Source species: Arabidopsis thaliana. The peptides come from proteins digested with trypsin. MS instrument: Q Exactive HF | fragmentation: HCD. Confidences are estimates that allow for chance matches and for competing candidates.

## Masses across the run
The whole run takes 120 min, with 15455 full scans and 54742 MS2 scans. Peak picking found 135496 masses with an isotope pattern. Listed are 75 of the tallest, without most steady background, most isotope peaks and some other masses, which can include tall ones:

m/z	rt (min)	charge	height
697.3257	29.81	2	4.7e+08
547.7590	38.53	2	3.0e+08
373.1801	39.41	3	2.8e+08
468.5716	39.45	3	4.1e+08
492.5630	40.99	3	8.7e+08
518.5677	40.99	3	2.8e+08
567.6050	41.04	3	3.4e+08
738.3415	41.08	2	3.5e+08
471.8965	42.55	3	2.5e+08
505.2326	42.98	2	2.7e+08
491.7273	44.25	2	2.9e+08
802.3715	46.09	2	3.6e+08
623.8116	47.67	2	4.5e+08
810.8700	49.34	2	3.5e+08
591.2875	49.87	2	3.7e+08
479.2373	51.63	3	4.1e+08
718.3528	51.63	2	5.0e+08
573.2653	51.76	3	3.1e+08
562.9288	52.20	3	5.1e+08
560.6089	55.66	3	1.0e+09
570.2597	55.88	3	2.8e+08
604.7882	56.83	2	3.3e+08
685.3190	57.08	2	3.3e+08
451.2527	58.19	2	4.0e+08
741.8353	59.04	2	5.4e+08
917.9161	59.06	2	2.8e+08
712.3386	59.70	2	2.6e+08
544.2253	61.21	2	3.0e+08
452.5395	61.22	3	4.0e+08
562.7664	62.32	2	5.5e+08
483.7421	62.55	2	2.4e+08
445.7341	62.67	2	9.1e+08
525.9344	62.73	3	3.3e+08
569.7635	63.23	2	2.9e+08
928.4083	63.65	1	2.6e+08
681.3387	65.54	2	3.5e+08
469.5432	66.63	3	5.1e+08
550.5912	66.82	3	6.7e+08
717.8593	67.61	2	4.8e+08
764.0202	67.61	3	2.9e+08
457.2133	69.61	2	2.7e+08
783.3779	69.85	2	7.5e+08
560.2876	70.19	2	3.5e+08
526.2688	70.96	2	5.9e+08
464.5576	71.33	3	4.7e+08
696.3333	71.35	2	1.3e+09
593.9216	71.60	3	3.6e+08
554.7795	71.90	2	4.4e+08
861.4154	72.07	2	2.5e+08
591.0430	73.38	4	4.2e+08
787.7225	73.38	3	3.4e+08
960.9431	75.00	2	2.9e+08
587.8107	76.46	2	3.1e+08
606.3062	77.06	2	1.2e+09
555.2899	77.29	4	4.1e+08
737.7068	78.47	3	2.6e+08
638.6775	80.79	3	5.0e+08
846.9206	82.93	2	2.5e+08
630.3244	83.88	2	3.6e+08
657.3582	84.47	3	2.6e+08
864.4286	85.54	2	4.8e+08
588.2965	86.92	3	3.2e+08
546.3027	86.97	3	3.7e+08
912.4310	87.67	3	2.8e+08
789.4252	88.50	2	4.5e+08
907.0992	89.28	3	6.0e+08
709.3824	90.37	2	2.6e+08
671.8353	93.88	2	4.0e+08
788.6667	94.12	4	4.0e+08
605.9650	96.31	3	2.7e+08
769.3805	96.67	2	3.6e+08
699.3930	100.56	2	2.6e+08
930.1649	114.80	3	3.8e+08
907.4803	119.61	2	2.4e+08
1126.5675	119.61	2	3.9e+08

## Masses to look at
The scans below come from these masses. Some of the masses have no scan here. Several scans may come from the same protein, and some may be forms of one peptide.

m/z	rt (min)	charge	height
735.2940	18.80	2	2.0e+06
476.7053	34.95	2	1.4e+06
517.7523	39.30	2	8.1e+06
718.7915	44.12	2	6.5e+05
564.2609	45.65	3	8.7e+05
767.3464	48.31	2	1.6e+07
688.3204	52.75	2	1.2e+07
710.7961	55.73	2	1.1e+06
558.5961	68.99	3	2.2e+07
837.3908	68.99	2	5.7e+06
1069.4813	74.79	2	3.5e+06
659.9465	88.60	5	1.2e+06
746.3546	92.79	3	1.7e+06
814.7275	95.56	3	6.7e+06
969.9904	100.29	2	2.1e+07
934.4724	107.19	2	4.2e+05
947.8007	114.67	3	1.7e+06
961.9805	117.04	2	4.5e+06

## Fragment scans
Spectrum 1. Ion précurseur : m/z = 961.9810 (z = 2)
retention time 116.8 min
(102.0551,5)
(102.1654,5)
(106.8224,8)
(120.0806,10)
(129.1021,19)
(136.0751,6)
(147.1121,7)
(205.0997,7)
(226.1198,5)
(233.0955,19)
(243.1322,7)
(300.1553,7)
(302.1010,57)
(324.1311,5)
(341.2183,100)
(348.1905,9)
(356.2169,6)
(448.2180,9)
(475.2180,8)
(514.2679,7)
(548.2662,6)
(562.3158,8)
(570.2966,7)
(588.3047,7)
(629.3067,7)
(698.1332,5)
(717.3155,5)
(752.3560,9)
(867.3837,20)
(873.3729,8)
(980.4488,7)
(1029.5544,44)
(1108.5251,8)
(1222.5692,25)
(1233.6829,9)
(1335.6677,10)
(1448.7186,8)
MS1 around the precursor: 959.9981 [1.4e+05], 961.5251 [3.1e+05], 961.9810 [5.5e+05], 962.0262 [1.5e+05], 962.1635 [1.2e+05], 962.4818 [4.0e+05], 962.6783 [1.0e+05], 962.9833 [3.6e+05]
Annotation:
| m/z | ion |
|---|---|
| 102.0551 | imm E |
| 120.0806 | imm F |
| 129.1021 | y1-H2O |
| 147.1121 | y1 |
| 205.0997 | a2 |
| 233.0955 | b2 |
| 341.2183 | internal-LLN |
| 348.1905 | y3 |
| 356.2169 | internal-LEL |
| 475.2180 | b4 |
| 548.2662 | y5 |
| 570.2966 | b5-H2O |
| 588.3047 | b5 |
| 752.3560 | y7 |
| 867.3837 | y8 |
| 1108.5251 | y10 |
| 1222.5692 | y11 |
| 1335.6677 | y12 |
| 1448.7186 | y13 |
Putative peptide: TMLELLNQLDGFEASNK
Est. probability: 0.99
From: hypothetical protein (AT9943_LOCUS19623, A0A7G2FBV7) (or a close relative)

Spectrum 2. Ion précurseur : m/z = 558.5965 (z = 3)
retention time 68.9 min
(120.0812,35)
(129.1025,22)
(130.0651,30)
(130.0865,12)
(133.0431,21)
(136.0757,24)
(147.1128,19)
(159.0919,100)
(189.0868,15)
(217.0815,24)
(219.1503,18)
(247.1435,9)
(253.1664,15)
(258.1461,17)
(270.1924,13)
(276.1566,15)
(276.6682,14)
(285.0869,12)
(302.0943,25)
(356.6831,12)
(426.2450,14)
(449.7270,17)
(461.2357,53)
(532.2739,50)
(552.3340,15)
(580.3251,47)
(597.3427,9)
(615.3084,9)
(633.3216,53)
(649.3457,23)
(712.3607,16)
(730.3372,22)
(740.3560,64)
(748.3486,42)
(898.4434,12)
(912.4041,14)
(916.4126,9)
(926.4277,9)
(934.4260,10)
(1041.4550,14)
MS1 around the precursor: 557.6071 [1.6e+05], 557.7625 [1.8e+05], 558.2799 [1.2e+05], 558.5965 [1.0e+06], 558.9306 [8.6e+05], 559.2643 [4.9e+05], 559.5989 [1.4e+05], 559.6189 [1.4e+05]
Annotation:
| m/z | ion |
|---|---|
| 120.0812 | imm F |
| 129.1025 | y1-H2O |
| 130.0865 | y1-NH3 |
| 133.0431 | imm C(cam) |
| 136.0757 | imm Y |
| 147.1128 | y1 |
| 159.0919 | imm W |
| 189.0868 | internal-DT-CO |
| 217.0815 | internal-DT |
| 253.1664 | b2-NH3 |
| 258.1461 | y2-H2O |
| 270.1924 | b2 |
| 276.1566 | y2 |
| 461.2357 | y4 |
| 532.2739 | y5 |
| 552.3340 | a4 |
| 580.3251 | b4 |
| 615.3084 | y6-H2O |
| 633.3216 | y6 |
| 712.3607 | a5 |
| 730.3372 | y7-H2O |
| 740.3560 | b5 |
| 748.3486 | y7 |
| 898.4434 | a6 |
| 916.4126 | y8-H2O |
| 926.4277 | b6 |
| 934.4260 | y8 |
| 1041.4550 | b7 |
Putative peptide: IRFYC(cam)WDTAGQEK
Est. probability: 0.99
From: hypothetical protein (AT9943_LOCUS19623, A0A7G2FBV7) (or a close relative)

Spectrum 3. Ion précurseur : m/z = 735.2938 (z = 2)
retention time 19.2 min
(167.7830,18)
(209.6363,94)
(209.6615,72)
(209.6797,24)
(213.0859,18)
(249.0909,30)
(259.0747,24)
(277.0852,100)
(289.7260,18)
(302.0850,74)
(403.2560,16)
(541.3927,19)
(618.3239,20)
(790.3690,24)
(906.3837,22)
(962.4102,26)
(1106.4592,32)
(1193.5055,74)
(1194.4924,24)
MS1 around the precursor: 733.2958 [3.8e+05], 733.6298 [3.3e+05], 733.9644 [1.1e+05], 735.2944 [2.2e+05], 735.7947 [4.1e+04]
Annotation:
| m/z | ion |
|---|---|
| 213.0859 | b2-CH4SO |
| 249.0909 | a2 |
| 259.0747 | b2-H2O |
| 277.0852 | b2 |
| 618.3239 | y5 |
| 790.3690 | y7 |
| 962.4102 | y9 |
| 1106.4592 | y11 |
| 1193.5055 | y12 |
Putative peptide: M(ox)ESGSGN(deam)GDSEVQR
Est. probability: 0.85
From: hypothetical protein (AT9943_LOCUS19623, A0A7G2FBV7) (or a close relative)

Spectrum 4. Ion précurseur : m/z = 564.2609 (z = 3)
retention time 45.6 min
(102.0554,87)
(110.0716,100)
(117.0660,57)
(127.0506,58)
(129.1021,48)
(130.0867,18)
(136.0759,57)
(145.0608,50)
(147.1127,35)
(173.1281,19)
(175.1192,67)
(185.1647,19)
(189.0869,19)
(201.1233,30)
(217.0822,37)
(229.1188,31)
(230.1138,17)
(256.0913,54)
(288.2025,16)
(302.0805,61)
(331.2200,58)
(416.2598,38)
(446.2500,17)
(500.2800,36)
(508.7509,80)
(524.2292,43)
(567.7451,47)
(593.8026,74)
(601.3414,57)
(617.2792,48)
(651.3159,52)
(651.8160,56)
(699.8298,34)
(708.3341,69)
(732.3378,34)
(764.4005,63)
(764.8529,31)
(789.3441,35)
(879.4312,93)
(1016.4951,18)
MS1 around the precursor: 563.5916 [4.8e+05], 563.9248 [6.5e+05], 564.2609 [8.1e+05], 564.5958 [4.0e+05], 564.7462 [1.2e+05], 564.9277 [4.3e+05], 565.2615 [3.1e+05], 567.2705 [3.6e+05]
Annotation:
| m/z | ion |
|---|---|
| 102.0554 | imm E |
| 175.1192 | y1 |
| 201.1233 | a2 |
| 229.1188 | b2 |
| 331.2200 | y2 |
| 446.2500 | y3 |
| 524.2292 | y8++ |
| 567.7451 | y9++ |
| 617.2792 | y10++ |
| 789.3441 | y13++ |
Putative peptide: IDTQVSPEEMN(deam)DRR
Est. probability: 0.95
From: Dihydroxy-acid dehydratase, chloroplastic (DHAD, Q9LIR4)

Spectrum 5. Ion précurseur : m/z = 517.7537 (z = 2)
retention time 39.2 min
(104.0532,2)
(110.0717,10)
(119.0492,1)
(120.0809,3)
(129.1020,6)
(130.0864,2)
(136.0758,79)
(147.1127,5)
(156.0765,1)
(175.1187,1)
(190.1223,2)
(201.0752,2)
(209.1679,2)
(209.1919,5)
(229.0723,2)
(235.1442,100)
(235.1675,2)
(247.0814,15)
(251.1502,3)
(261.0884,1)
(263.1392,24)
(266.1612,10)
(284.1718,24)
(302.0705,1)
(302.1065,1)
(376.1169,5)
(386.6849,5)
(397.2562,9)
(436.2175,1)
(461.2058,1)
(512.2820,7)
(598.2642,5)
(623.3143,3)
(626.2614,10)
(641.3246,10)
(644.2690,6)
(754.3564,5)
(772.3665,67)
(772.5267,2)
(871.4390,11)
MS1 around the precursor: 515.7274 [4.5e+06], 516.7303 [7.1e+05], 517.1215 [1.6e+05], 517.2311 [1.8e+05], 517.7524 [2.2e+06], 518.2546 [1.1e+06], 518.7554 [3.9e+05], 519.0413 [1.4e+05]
Annotation:
| m/z | ion |
|---|---|
| 104.0532 | imm M |
| 110.0717 | imm H |
| 129.1020 | y1-H2O |
| 130.0864 | y1-NH3 |
| 136.0758 | imm Y |
| 147.1127 | y1 |
| 235.1442 | a2 |
| 251.1502 | internal-IH |
| 261.0884 | internal-ME |
| 263.1392 | b2 |
| 266.1612 | y2-H2O |
| 284.1718 | y2 |
| 376.1169 | internal-MED |
| 386.6849 | y6++ |
| 397.2562 | y3 |
| 436.2175 | y7++ |
| 512.2820 | y4 |
| 623.3143 | y5-H2O |
| 641.3246 | y5 |
| 754.3564 | y6-H2O |
| 772.3665 | y6 |
| 871.4390 | y7 |
Putative peptide: YVMEDIHK
Est. probability: 0.99
From: Dihydroxy-acid dehydratase, chloroplastic (DHAD, Q9LIR4)

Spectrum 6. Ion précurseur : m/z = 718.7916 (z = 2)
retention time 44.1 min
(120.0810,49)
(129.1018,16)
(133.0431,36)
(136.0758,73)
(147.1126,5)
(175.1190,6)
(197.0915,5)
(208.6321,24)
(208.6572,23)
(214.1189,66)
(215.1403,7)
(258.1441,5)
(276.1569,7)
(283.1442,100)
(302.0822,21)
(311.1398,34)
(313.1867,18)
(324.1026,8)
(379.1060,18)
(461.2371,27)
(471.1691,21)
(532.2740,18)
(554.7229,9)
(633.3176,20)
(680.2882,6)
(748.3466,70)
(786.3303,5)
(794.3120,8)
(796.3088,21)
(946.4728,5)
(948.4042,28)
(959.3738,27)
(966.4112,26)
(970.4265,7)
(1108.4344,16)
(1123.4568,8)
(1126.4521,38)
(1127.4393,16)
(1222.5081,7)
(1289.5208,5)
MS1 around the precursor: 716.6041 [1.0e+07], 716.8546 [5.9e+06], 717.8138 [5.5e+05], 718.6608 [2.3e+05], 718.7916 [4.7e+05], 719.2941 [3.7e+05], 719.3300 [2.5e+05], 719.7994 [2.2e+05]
Relative to scan 2, the neutral mass is about 237.20 Da lighter. Shared peaks include scan 2's y1, y2, y4, y5, y6 and y7.
Annotation:
| m/z | ion |
|---|---|
| 120.0810 | imm F |
| 129.1018 | y1-H2O |
| 133.0431 | imm C(cam) |
| 136.0758 | imm Y |
| 147.1126 | y1 |
| 258.1441 | y2-H2O |
| 276.1569 | y2 |
| 283.1442 | a2 |
| 311.1398 | b2 |
| 324.1026 | internal-YC(cam) |
| 379.1060 | internal-C(cam)W(diox) |
| 461.2371 | y4 |
| 471.1691 | b3 |
| 532.2740 | y5 |
| 554.7229 | y9-H2O++ |
| 633.3176 | y6 |
| 748.3466 | y7 |
| 948.4042 | y8-H2O |
| 966.4112 | y8 |
| 1108.4344 | y9-H2O |
| 1126.4521 | y9 |
| 1289.5208 | y10 |
Putative peptide: FYC(cam)W(diox)DTAGQEK
Est. probability: 0.90
From: hypothetical protein (AT9943_LOCUS19623, A0A7G2FBV7) (or a close relative)

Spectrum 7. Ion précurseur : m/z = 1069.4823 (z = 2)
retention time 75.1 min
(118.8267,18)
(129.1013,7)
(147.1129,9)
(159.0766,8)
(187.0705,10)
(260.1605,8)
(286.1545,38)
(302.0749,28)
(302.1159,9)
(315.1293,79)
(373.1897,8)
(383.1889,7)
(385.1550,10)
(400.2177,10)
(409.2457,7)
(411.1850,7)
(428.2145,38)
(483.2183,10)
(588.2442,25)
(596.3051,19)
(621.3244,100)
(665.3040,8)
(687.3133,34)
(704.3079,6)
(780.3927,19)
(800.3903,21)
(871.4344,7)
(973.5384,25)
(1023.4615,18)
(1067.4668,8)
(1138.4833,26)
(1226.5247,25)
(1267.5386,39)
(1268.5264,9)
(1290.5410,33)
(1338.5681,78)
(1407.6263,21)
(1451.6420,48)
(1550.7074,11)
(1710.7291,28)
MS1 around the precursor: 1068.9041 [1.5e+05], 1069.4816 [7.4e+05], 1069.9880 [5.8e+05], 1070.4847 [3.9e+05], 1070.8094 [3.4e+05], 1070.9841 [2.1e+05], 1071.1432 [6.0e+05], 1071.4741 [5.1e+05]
Annotation:
| m/z | ion |
|---|---|
| 129.1013 | y1-H2O |
| 147.1129 | y1 |
| 159.0766 | a2 |
| 187.0705 | b2 |
| 315.1293 | b3 |
| 373.1897 | internal-LC(cam)V |
| 400.2177 | a4 |
| 409.2457 | y3 |
| 411.1850 | b4-NH3 |
| 428.2145 | b4 |
| 588.2442 | b5 |
| 621.3244 | y5 |
| 687.3133 | b6 |
| 800.3903 | b7 |
| 871.4344 | b8 |
| 1023.4615 | y8 |
| 1138.4833 | y9 |
| 1267.5386 | y10 |
| 1338.5681 | y11 |
| 1451.6420 | y12 |
| 1550.7074 | y13 |
| 1710.7291 | y14 |
Putative peptide: N(deam)AQLC(cam)VLAEDC(cam)NQPDYVK
Est. probability: 0.95
From: Small ribosomal subunit protein eS12y (RPS12C, Q9SKZ3)

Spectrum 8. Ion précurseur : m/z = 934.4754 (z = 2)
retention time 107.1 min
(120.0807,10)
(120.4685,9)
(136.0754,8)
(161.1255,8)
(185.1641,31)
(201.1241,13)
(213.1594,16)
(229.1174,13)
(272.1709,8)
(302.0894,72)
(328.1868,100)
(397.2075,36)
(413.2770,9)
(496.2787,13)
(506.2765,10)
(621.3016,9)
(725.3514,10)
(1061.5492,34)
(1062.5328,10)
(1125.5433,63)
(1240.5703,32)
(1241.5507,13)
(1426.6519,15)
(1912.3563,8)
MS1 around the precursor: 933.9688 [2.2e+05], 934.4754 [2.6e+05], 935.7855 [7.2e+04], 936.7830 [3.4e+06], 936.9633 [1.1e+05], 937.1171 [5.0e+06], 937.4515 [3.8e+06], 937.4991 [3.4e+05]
Annotation:
| m/z | ion |
|---|---|
| 120.0807 | imm F |
| 185.1641 | a2 |
| 201.1241 | internal-IS |
| 213.1594 | b2 |
| 229.1174 | internal-ID |
| 272.1709 | y2 |
| 328.1868 | b3 |
| 506.2765 | y4 |
| 621.3016 | y5 |
| 1061.5492 | y9-CH4SO |
| 1125.5433 | y9 |
| 1240.5703 | y10 |
| 1426.6519 | y12 |
Putative peptide: VIDISVDPIFM(ox)DSFPR selected as M+1
Est. probability: 0.99
From: Mediator of RNA polymerase II transcription subunit 33B (MED33B, F4IN69)

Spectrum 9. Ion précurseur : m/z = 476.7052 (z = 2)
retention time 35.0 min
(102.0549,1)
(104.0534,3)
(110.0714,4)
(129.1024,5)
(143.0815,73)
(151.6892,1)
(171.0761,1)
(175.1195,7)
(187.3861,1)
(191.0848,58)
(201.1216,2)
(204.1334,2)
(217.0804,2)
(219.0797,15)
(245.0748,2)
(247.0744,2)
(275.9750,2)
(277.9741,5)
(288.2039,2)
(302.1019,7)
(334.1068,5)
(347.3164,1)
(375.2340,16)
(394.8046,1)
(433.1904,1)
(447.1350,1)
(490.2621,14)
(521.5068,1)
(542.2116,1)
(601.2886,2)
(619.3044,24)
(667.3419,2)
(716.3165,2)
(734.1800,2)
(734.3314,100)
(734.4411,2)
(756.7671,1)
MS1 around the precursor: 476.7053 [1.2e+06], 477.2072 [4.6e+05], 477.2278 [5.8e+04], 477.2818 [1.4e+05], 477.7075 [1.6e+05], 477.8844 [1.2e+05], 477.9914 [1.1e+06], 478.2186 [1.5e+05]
Annotation:
| m/z | ion |
|---|---|
| 102.0549 | imm E |
| 104.0534 | imm M |
| 175.1195 | y1 |
| 219.0797 | a2 |
| 247.0744 | b2 |
| 288.2039 | y2 |
| 334.1068 | b3 |
| 601.2886 | y5-H2O |
| 619.3044 | y5 |
Putative peptide: MDSDSELR
Est. probability: 0.95
From: F9C16.25 (Q9LNZ3)

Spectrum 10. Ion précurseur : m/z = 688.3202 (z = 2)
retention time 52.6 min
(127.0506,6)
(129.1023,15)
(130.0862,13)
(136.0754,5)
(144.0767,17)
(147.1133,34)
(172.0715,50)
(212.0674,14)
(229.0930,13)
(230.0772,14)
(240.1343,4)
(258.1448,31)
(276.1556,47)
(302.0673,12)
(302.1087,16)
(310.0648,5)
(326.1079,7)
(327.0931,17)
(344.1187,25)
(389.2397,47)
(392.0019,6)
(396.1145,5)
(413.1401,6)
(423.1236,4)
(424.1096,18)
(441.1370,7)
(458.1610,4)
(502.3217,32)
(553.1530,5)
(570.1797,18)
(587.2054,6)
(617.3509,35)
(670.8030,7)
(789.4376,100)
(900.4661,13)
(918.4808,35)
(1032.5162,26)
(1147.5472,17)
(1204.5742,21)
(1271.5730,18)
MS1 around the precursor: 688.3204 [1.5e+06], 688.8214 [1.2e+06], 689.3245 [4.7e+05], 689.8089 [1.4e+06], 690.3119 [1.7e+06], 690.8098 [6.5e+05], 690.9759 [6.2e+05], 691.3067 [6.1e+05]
Annotation:
| m/z | ion |
|---|---|
| 129.1023 | y1-H2O |
| 130.0862 | y1-NH3 |
| 144.0767 | a2 |
| 147.1133 | y1 |
| 172.0715 | b2 |
| 212.0674 | b3-NH3 |
| 229.0930 | b3 |
| 230.0772 | internal-DN |
| 258.1448 | y2-H2O |
| 276.1556 | y2 |
| 326.1079 | b4-H2O |
| 327.0931 | b4-NH3 |
| 344.1187 | b4 |
| 389.2397 | y3 |
| 441.1370 | b5-NH3 |
| 458.1610 | b5 |
| 502.3217 | y4 |
| 570.1797 | b6-NH3 |
| 587.2054 | b6 |
| 617.3509 | y5 |
| 789.4376 | y7 |
| 900.4661 | y8-H2O |
| 918.4808 | y8 |
| 1032.5162 | y9 |
| 1147.5472 | y10 |
| 1204.5742 | y11 |
Putative peptide: NGGDNETADLLEK
Est. probability: 0.99
From: 3-oxoacyl-[acyl-carrier-protein] synthase-like protein (At5g04520, Q9LZ73)

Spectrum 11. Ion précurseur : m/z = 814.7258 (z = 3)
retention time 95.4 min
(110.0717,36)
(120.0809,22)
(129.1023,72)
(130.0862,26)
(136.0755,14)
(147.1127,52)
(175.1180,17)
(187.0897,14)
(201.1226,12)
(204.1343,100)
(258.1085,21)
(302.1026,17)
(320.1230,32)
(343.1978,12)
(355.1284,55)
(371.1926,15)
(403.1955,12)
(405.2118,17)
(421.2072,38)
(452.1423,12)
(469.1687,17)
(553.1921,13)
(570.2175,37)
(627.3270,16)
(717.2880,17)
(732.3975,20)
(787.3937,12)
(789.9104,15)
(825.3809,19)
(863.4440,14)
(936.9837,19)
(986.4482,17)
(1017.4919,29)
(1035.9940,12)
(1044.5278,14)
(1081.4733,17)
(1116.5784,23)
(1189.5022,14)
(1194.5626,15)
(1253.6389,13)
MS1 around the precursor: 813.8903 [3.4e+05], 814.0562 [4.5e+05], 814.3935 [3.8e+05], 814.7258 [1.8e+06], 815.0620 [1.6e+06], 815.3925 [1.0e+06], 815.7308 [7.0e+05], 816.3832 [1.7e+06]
Annotation:
| m/z | ion |
|---|---|
| 110.0717 | imm H |
| 120.0809 | imm F |
| 129.1023 | y1-H2O |
| 130.0862 | y1-NH3 |
| 136.0755 | imm Y |
| 147.1127 | y1 |
| 204.1343 | y2 |
| 355.1284 | y3 |
| 403.1955 | b3-H2O |
| 421.2072 | b3 |
| 452.1423 | y4-NH3 |
| 469.1687 | y4 |
| 553.1921 | y5-NH3 |
| 570.2175 | y5 |
| 627.3270 | b11++ |
| 717.2880 | y6 |
| 732.3975 | b6 |
| 789.9104 | b14++ |
| 863.4440 | b15++ |
| 936.9837 | b16++ |
| 1035.9940 | b18-NH3++ |
| 1044.5278 | b18++ |
| 1116.5784 | b10 |
| 1189.5022 | y10 |
| 1253.6389 | b11 |
Putative peptide: KYEPTIGVEVHPLDFFTNC(triox)GK
Est. probability: 0.90
From: hypothetical protein (AT9943_LOCUS19623, A0A7G2FBV7) (or a close relative)

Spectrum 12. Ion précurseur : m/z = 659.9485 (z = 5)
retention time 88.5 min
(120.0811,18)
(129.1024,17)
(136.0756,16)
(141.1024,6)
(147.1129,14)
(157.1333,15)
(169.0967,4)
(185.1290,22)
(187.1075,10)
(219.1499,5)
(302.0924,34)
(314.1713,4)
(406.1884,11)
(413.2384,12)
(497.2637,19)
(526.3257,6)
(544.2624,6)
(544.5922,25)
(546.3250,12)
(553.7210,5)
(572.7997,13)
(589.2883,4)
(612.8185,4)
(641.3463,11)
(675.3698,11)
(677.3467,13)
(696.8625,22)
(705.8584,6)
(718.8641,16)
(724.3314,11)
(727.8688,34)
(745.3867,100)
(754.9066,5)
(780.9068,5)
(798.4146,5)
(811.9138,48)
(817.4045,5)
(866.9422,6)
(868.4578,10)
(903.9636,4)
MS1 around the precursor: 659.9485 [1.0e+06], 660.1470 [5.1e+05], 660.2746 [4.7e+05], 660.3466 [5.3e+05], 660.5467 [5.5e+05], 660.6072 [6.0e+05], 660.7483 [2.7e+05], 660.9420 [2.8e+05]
Annotation:
| m/z | ion |
|---|---|
| 120.0811 | imm F |
| 129.1024 | y1-H2O |
| 141.1024 | internal-PA-CO |
| 147.1129 | y1 |
| 157.1333 | internal-LA-CO |
| 169.0967 | internal-PA |
| 185.1290 | internal-LA |
| 413.2384 | internal-IDIA |
| 497.2637 | y13+++ |
| 589.2883 | y5 |
| 612.8185 | b11++ |
| 677.3467 | b12++ |
| 696.8625 | y12++ |
| 718.8641 | b13-H2O++ |
| 727.8688 | b13++ |
| 745.3867 | y13++ |
| 780.9068 | y14++ |
| 811.9138 | b15++ |
| 817.4045 | y7 |
| 868.4578 | b16++ |
| 903.9636 | b17++ |
Putative peptide: KLAGDQN(deam)LHFVETPALAPPEVHIDIADQQK
Est. probability: 0.65
Competing matches: KLAGDQ(deam)NLHFVETPALAPPEVHIDIADQQK, 0.20
From: hypothetical protein (AT9943_LOCUS19623, A0A7G2FBV7)

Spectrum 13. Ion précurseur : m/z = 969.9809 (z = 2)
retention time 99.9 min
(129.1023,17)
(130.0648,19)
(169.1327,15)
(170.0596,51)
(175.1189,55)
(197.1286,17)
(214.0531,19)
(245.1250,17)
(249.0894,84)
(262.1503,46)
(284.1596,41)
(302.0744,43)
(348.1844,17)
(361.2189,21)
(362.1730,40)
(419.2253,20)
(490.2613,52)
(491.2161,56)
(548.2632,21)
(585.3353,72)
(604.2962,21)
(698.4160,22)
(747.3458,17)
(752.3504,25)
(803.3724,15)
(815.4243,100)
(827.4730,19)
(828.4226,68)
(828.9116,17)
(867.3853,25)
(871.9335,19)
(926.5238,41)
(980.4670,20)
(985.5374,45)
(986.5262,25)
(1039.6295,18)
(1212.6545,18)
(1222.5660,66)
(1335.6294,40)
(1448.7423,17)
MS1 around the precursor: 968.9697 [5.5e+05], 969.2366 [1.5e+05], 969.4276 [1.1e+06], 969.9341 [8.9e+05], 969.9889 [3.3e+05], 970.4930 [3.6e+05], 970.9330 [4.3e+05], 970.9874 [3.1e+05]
Relative to scan 1, this peptide measures about 16.00 Da heavier. Recurring here: that scan's y3, y5, y7, y8, y11 and y13. Moved by the same mass: scan 1's b2 to 249.0894, b4 to 491.2161, b5 to 604.2962.
Annotation:
| m/z | ion |
|---|---|
| 129.1023 | y1-H2O |
| 249.0894 | b2 |
| 348.1844 | y3 |
| 362.1730 | b3 |
| 419.2253 | y4 |
| 491.2161 | b4 |
| 548.2632 | y5 |
| 604.2962 | b5 |
| 752.3504 | y7 |
| 867.3853 | y8 |
| 980.4670 | y9 |
| 1222.5660 | y11 |
| 1335.6294 | y12 |
| 1448.7423 | y13 |
Putative peptide: TM(ox)LELLNQLDGFEASNK
Est. probability: 0.99
From: hypothetical protein (AT9943_LOCUS19623, A0A7G2FBV7) (or a close relative)

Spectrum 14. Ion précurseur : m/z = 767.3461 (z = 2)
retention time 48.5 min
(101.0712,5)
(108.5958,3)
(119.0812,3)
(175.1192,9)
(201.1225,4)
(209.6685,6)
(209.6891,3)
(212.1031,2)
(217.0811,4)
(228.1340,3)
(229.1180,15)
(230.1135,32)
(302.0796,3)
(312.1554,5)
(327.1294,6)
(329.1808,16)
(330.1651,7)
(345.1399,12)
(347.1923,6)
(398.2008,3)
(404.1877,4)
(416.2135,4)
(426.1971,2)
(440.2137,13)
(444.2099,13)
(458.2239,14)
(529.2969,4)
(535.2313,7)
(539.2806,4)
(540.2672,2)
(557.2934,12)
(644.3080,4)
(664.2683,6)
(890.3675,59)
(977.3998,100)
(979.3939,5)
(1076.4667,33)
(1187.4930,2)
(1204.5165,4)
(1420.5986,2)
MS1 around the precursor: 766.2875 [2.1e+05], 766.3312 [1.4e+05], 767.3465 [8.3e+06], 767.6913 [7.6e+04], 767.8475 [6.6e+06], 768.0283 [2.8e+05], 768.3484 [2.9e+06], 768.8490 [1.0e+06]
Annotation:
| m/z | ion |
|---|---|
| 101.0712 | imm Q |
| 175.1192 | y1 |
| 201.1225 | a2 |
| 212.1031 | internal-TQ-H2O |
| 217.0811 | internal-DT |
| 228.1340 | internal-QV |
| 229.1180 | b2 |
| 230.1135 | internal-TQ |
| 312.1554 | b3-H2O |
| 327.1294 | internal-DTQ-H2O |
| 329.1808 | internal-TQV |
| 330.1651 | b3 |
| 345.1399 | internal-DTQ |
| 404.1877 | y3 |
| 416.2135 | internal-TQVS |
| 440.2137 | b4-H2O |
| 444.2099 | internal-DTQV |
| 458.2239 | b4 |
| 529.2969 | a5 |
| 535.2313 | y4 |
| 539.2806 | b5-H2O |
| 540.2672 | b5-NH3 |
| 557.2934 | b5 |
| 664.2683 | y5 |
| 890.3675 | y7 |
| 977.3998 | y8 |
| 1076.4667 | y9 |
| 1187.4930 | y10-NH3 |
| 1204.5165 | y10 |
| 1420.5986 | y12 |
Putative peptide: IDTQVSPEEMNDR
Est. probability: 0.99
From: Dihydroxy-acid dehydratase, chloroplastic (DHAD, Q9LIR4)

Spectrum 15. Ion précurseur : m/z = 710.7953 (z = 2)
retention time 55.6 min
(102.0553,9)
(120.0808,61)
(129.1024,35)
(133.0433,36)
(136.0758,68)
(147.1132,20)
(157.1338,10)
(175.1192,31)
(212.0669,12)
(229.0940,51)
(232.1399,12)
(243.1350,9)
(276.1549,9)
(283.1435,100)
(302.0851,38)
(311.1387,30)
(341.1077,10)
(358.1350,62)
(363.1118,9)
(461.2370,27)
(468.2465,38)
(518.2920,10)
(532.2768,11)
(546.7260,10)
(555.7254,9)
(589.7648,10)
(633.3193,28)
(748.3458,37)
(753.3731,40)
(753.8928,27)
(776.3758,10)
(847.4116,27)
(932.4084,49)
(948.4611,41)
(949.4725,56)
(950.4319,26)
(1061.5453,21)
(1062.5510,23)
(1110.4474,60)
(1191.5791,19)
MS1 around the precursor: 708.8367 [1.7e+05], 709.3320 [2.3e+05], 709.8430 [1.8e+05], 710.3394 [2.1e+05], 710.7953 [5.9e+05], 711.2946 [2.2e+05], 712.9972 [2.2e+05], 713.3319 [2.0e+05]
Compared with scan 6, the neutral mass is about 15.99 Da lighter. Shared peaks include that scan's b2, y1, y2, y4, y5, y6 and y7. Moved by the same mass: scan 6's y8 to 950.4319, y9 to 1110.4474.
Annotation:
| m/z | ion |
|---|---|
| 102.0553 | imm E |
| 120.0808 | imm F |
| 129.1024 | y1-H2O |
| 133.0433 | imm C(cam) |
| 136.0758 | imm Y |
| 147.1132 | y1 |
| 276.1549 | y2 |
| 283.1435 | a2 |
| 311.1387 | b2 |
| 363.1118 | internal-C(cam)W(ox) |
| 461.2370 | y4 |
| 532.2768 | y5 |
| 546.7260 | y9-H2O++ |
| 555.7254 | y9++ |
| 633.3193 | y6 |
| 748.3458 | y7 |
| 932.4084 | y8-H2O |
| 950.4319 | y8 |
| 1110.4474 | y9 |
Putative peptide: FYC(cam)W(ox)DTAGQEK
Est. probability: 0.90
From: hypothetical protein (AT9943_LOCUS19623, A0A7G2FBV7) (or a close relative)

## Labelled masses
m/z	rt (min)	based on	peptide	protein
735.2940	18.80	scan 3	M(ox)ESGSGN(deam)GDSEVQR	hypothetical protein (A0A7G2FBV7) (or a close relative)
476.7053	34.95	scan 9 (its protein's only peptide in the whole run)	MDSDSELR	F9C16.25 (Q9LNZ3) (rests on one peptide)
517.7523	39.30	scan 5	YVMEDIHK	DHAD
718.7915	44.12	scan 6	FYC(cam)W(diox)DTAGQEK	hypothetical protein (A0A7G2FBV7) (or a close relative)
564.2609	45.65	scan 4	IDTQVSPEEMN(deam)DRR	DHAD
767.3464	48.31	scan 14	IDTQVSPEEMNDR	DHAD
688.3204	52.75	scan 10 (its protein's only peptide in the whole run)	NGGDNETADLLEK	3-oxoacyl-[acyl-carrier-protein] synthase-like protein (Q9LZ73) (rests on one peptide)
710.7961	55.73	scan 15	FYC(cam)W(ox)DTAGQEK	hypothetical protein (A0A7G2FBV7) (or a close relative)
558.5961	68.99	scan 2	IRFYC(cam)WDTAGQEK	hypothetical protein (A0A7G2FBV7) (or a close relative)
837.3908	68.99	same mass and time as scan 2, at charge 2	IRFYC(cam)WDTAGQEK	hypothetical protein (A0A7G2FBV7) (or a close relative)
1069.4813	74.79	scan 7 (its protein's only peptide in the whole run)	N(deam)AQLC(cam)VLAEDC(cam)NQPDYVK	RPS12C (rests on one peptide)
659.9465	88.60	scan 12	KLAGDQN(deam)LHFVETPALAPPEVHIDIADQQK (site uncertain)	hypothetical protein (A0A7G2FBV7)
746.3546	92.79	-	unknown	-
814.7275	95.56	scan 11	KYEPTIGVEVHPLDFFTNC(triox)GK	hypothetical protein (A0A7G2FBV7) (or a close relative)
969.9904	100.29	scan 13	TM(ox)LELLNQLDGFEASNK	hypothetical protein (A0A7G2FBV7) (or a close relative)
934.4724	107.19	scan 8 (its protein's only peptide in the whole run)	VIDISVDPIFM(ox)DSFPR selected as M+1	MED33B (rests on one peptide)
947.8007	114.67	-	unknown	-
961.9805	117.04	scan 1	TMLELLNQLDGFEASNK	hypothetical protein (A0A7G2FBV7) (or a close relative)

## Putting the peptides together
- Scans 1, 2, 3, 6, 11, 12, 13 and 15: 6 peptides of hypothetical protein (AT9943_LOCUS19623, A0A7G2FBV7). These scans cover residues 250-280, 440-473 and 569-598 of its 620 residues. 5 of the peptides could also come from a close relative.
- Scans 4, 5 and 14: 3 peptides of Dihydroxy-acid dehydratase, chloroplastic (DHAD, Q9LIR4). These scans cover residues 363-370 and 562-575 of its 608 residues.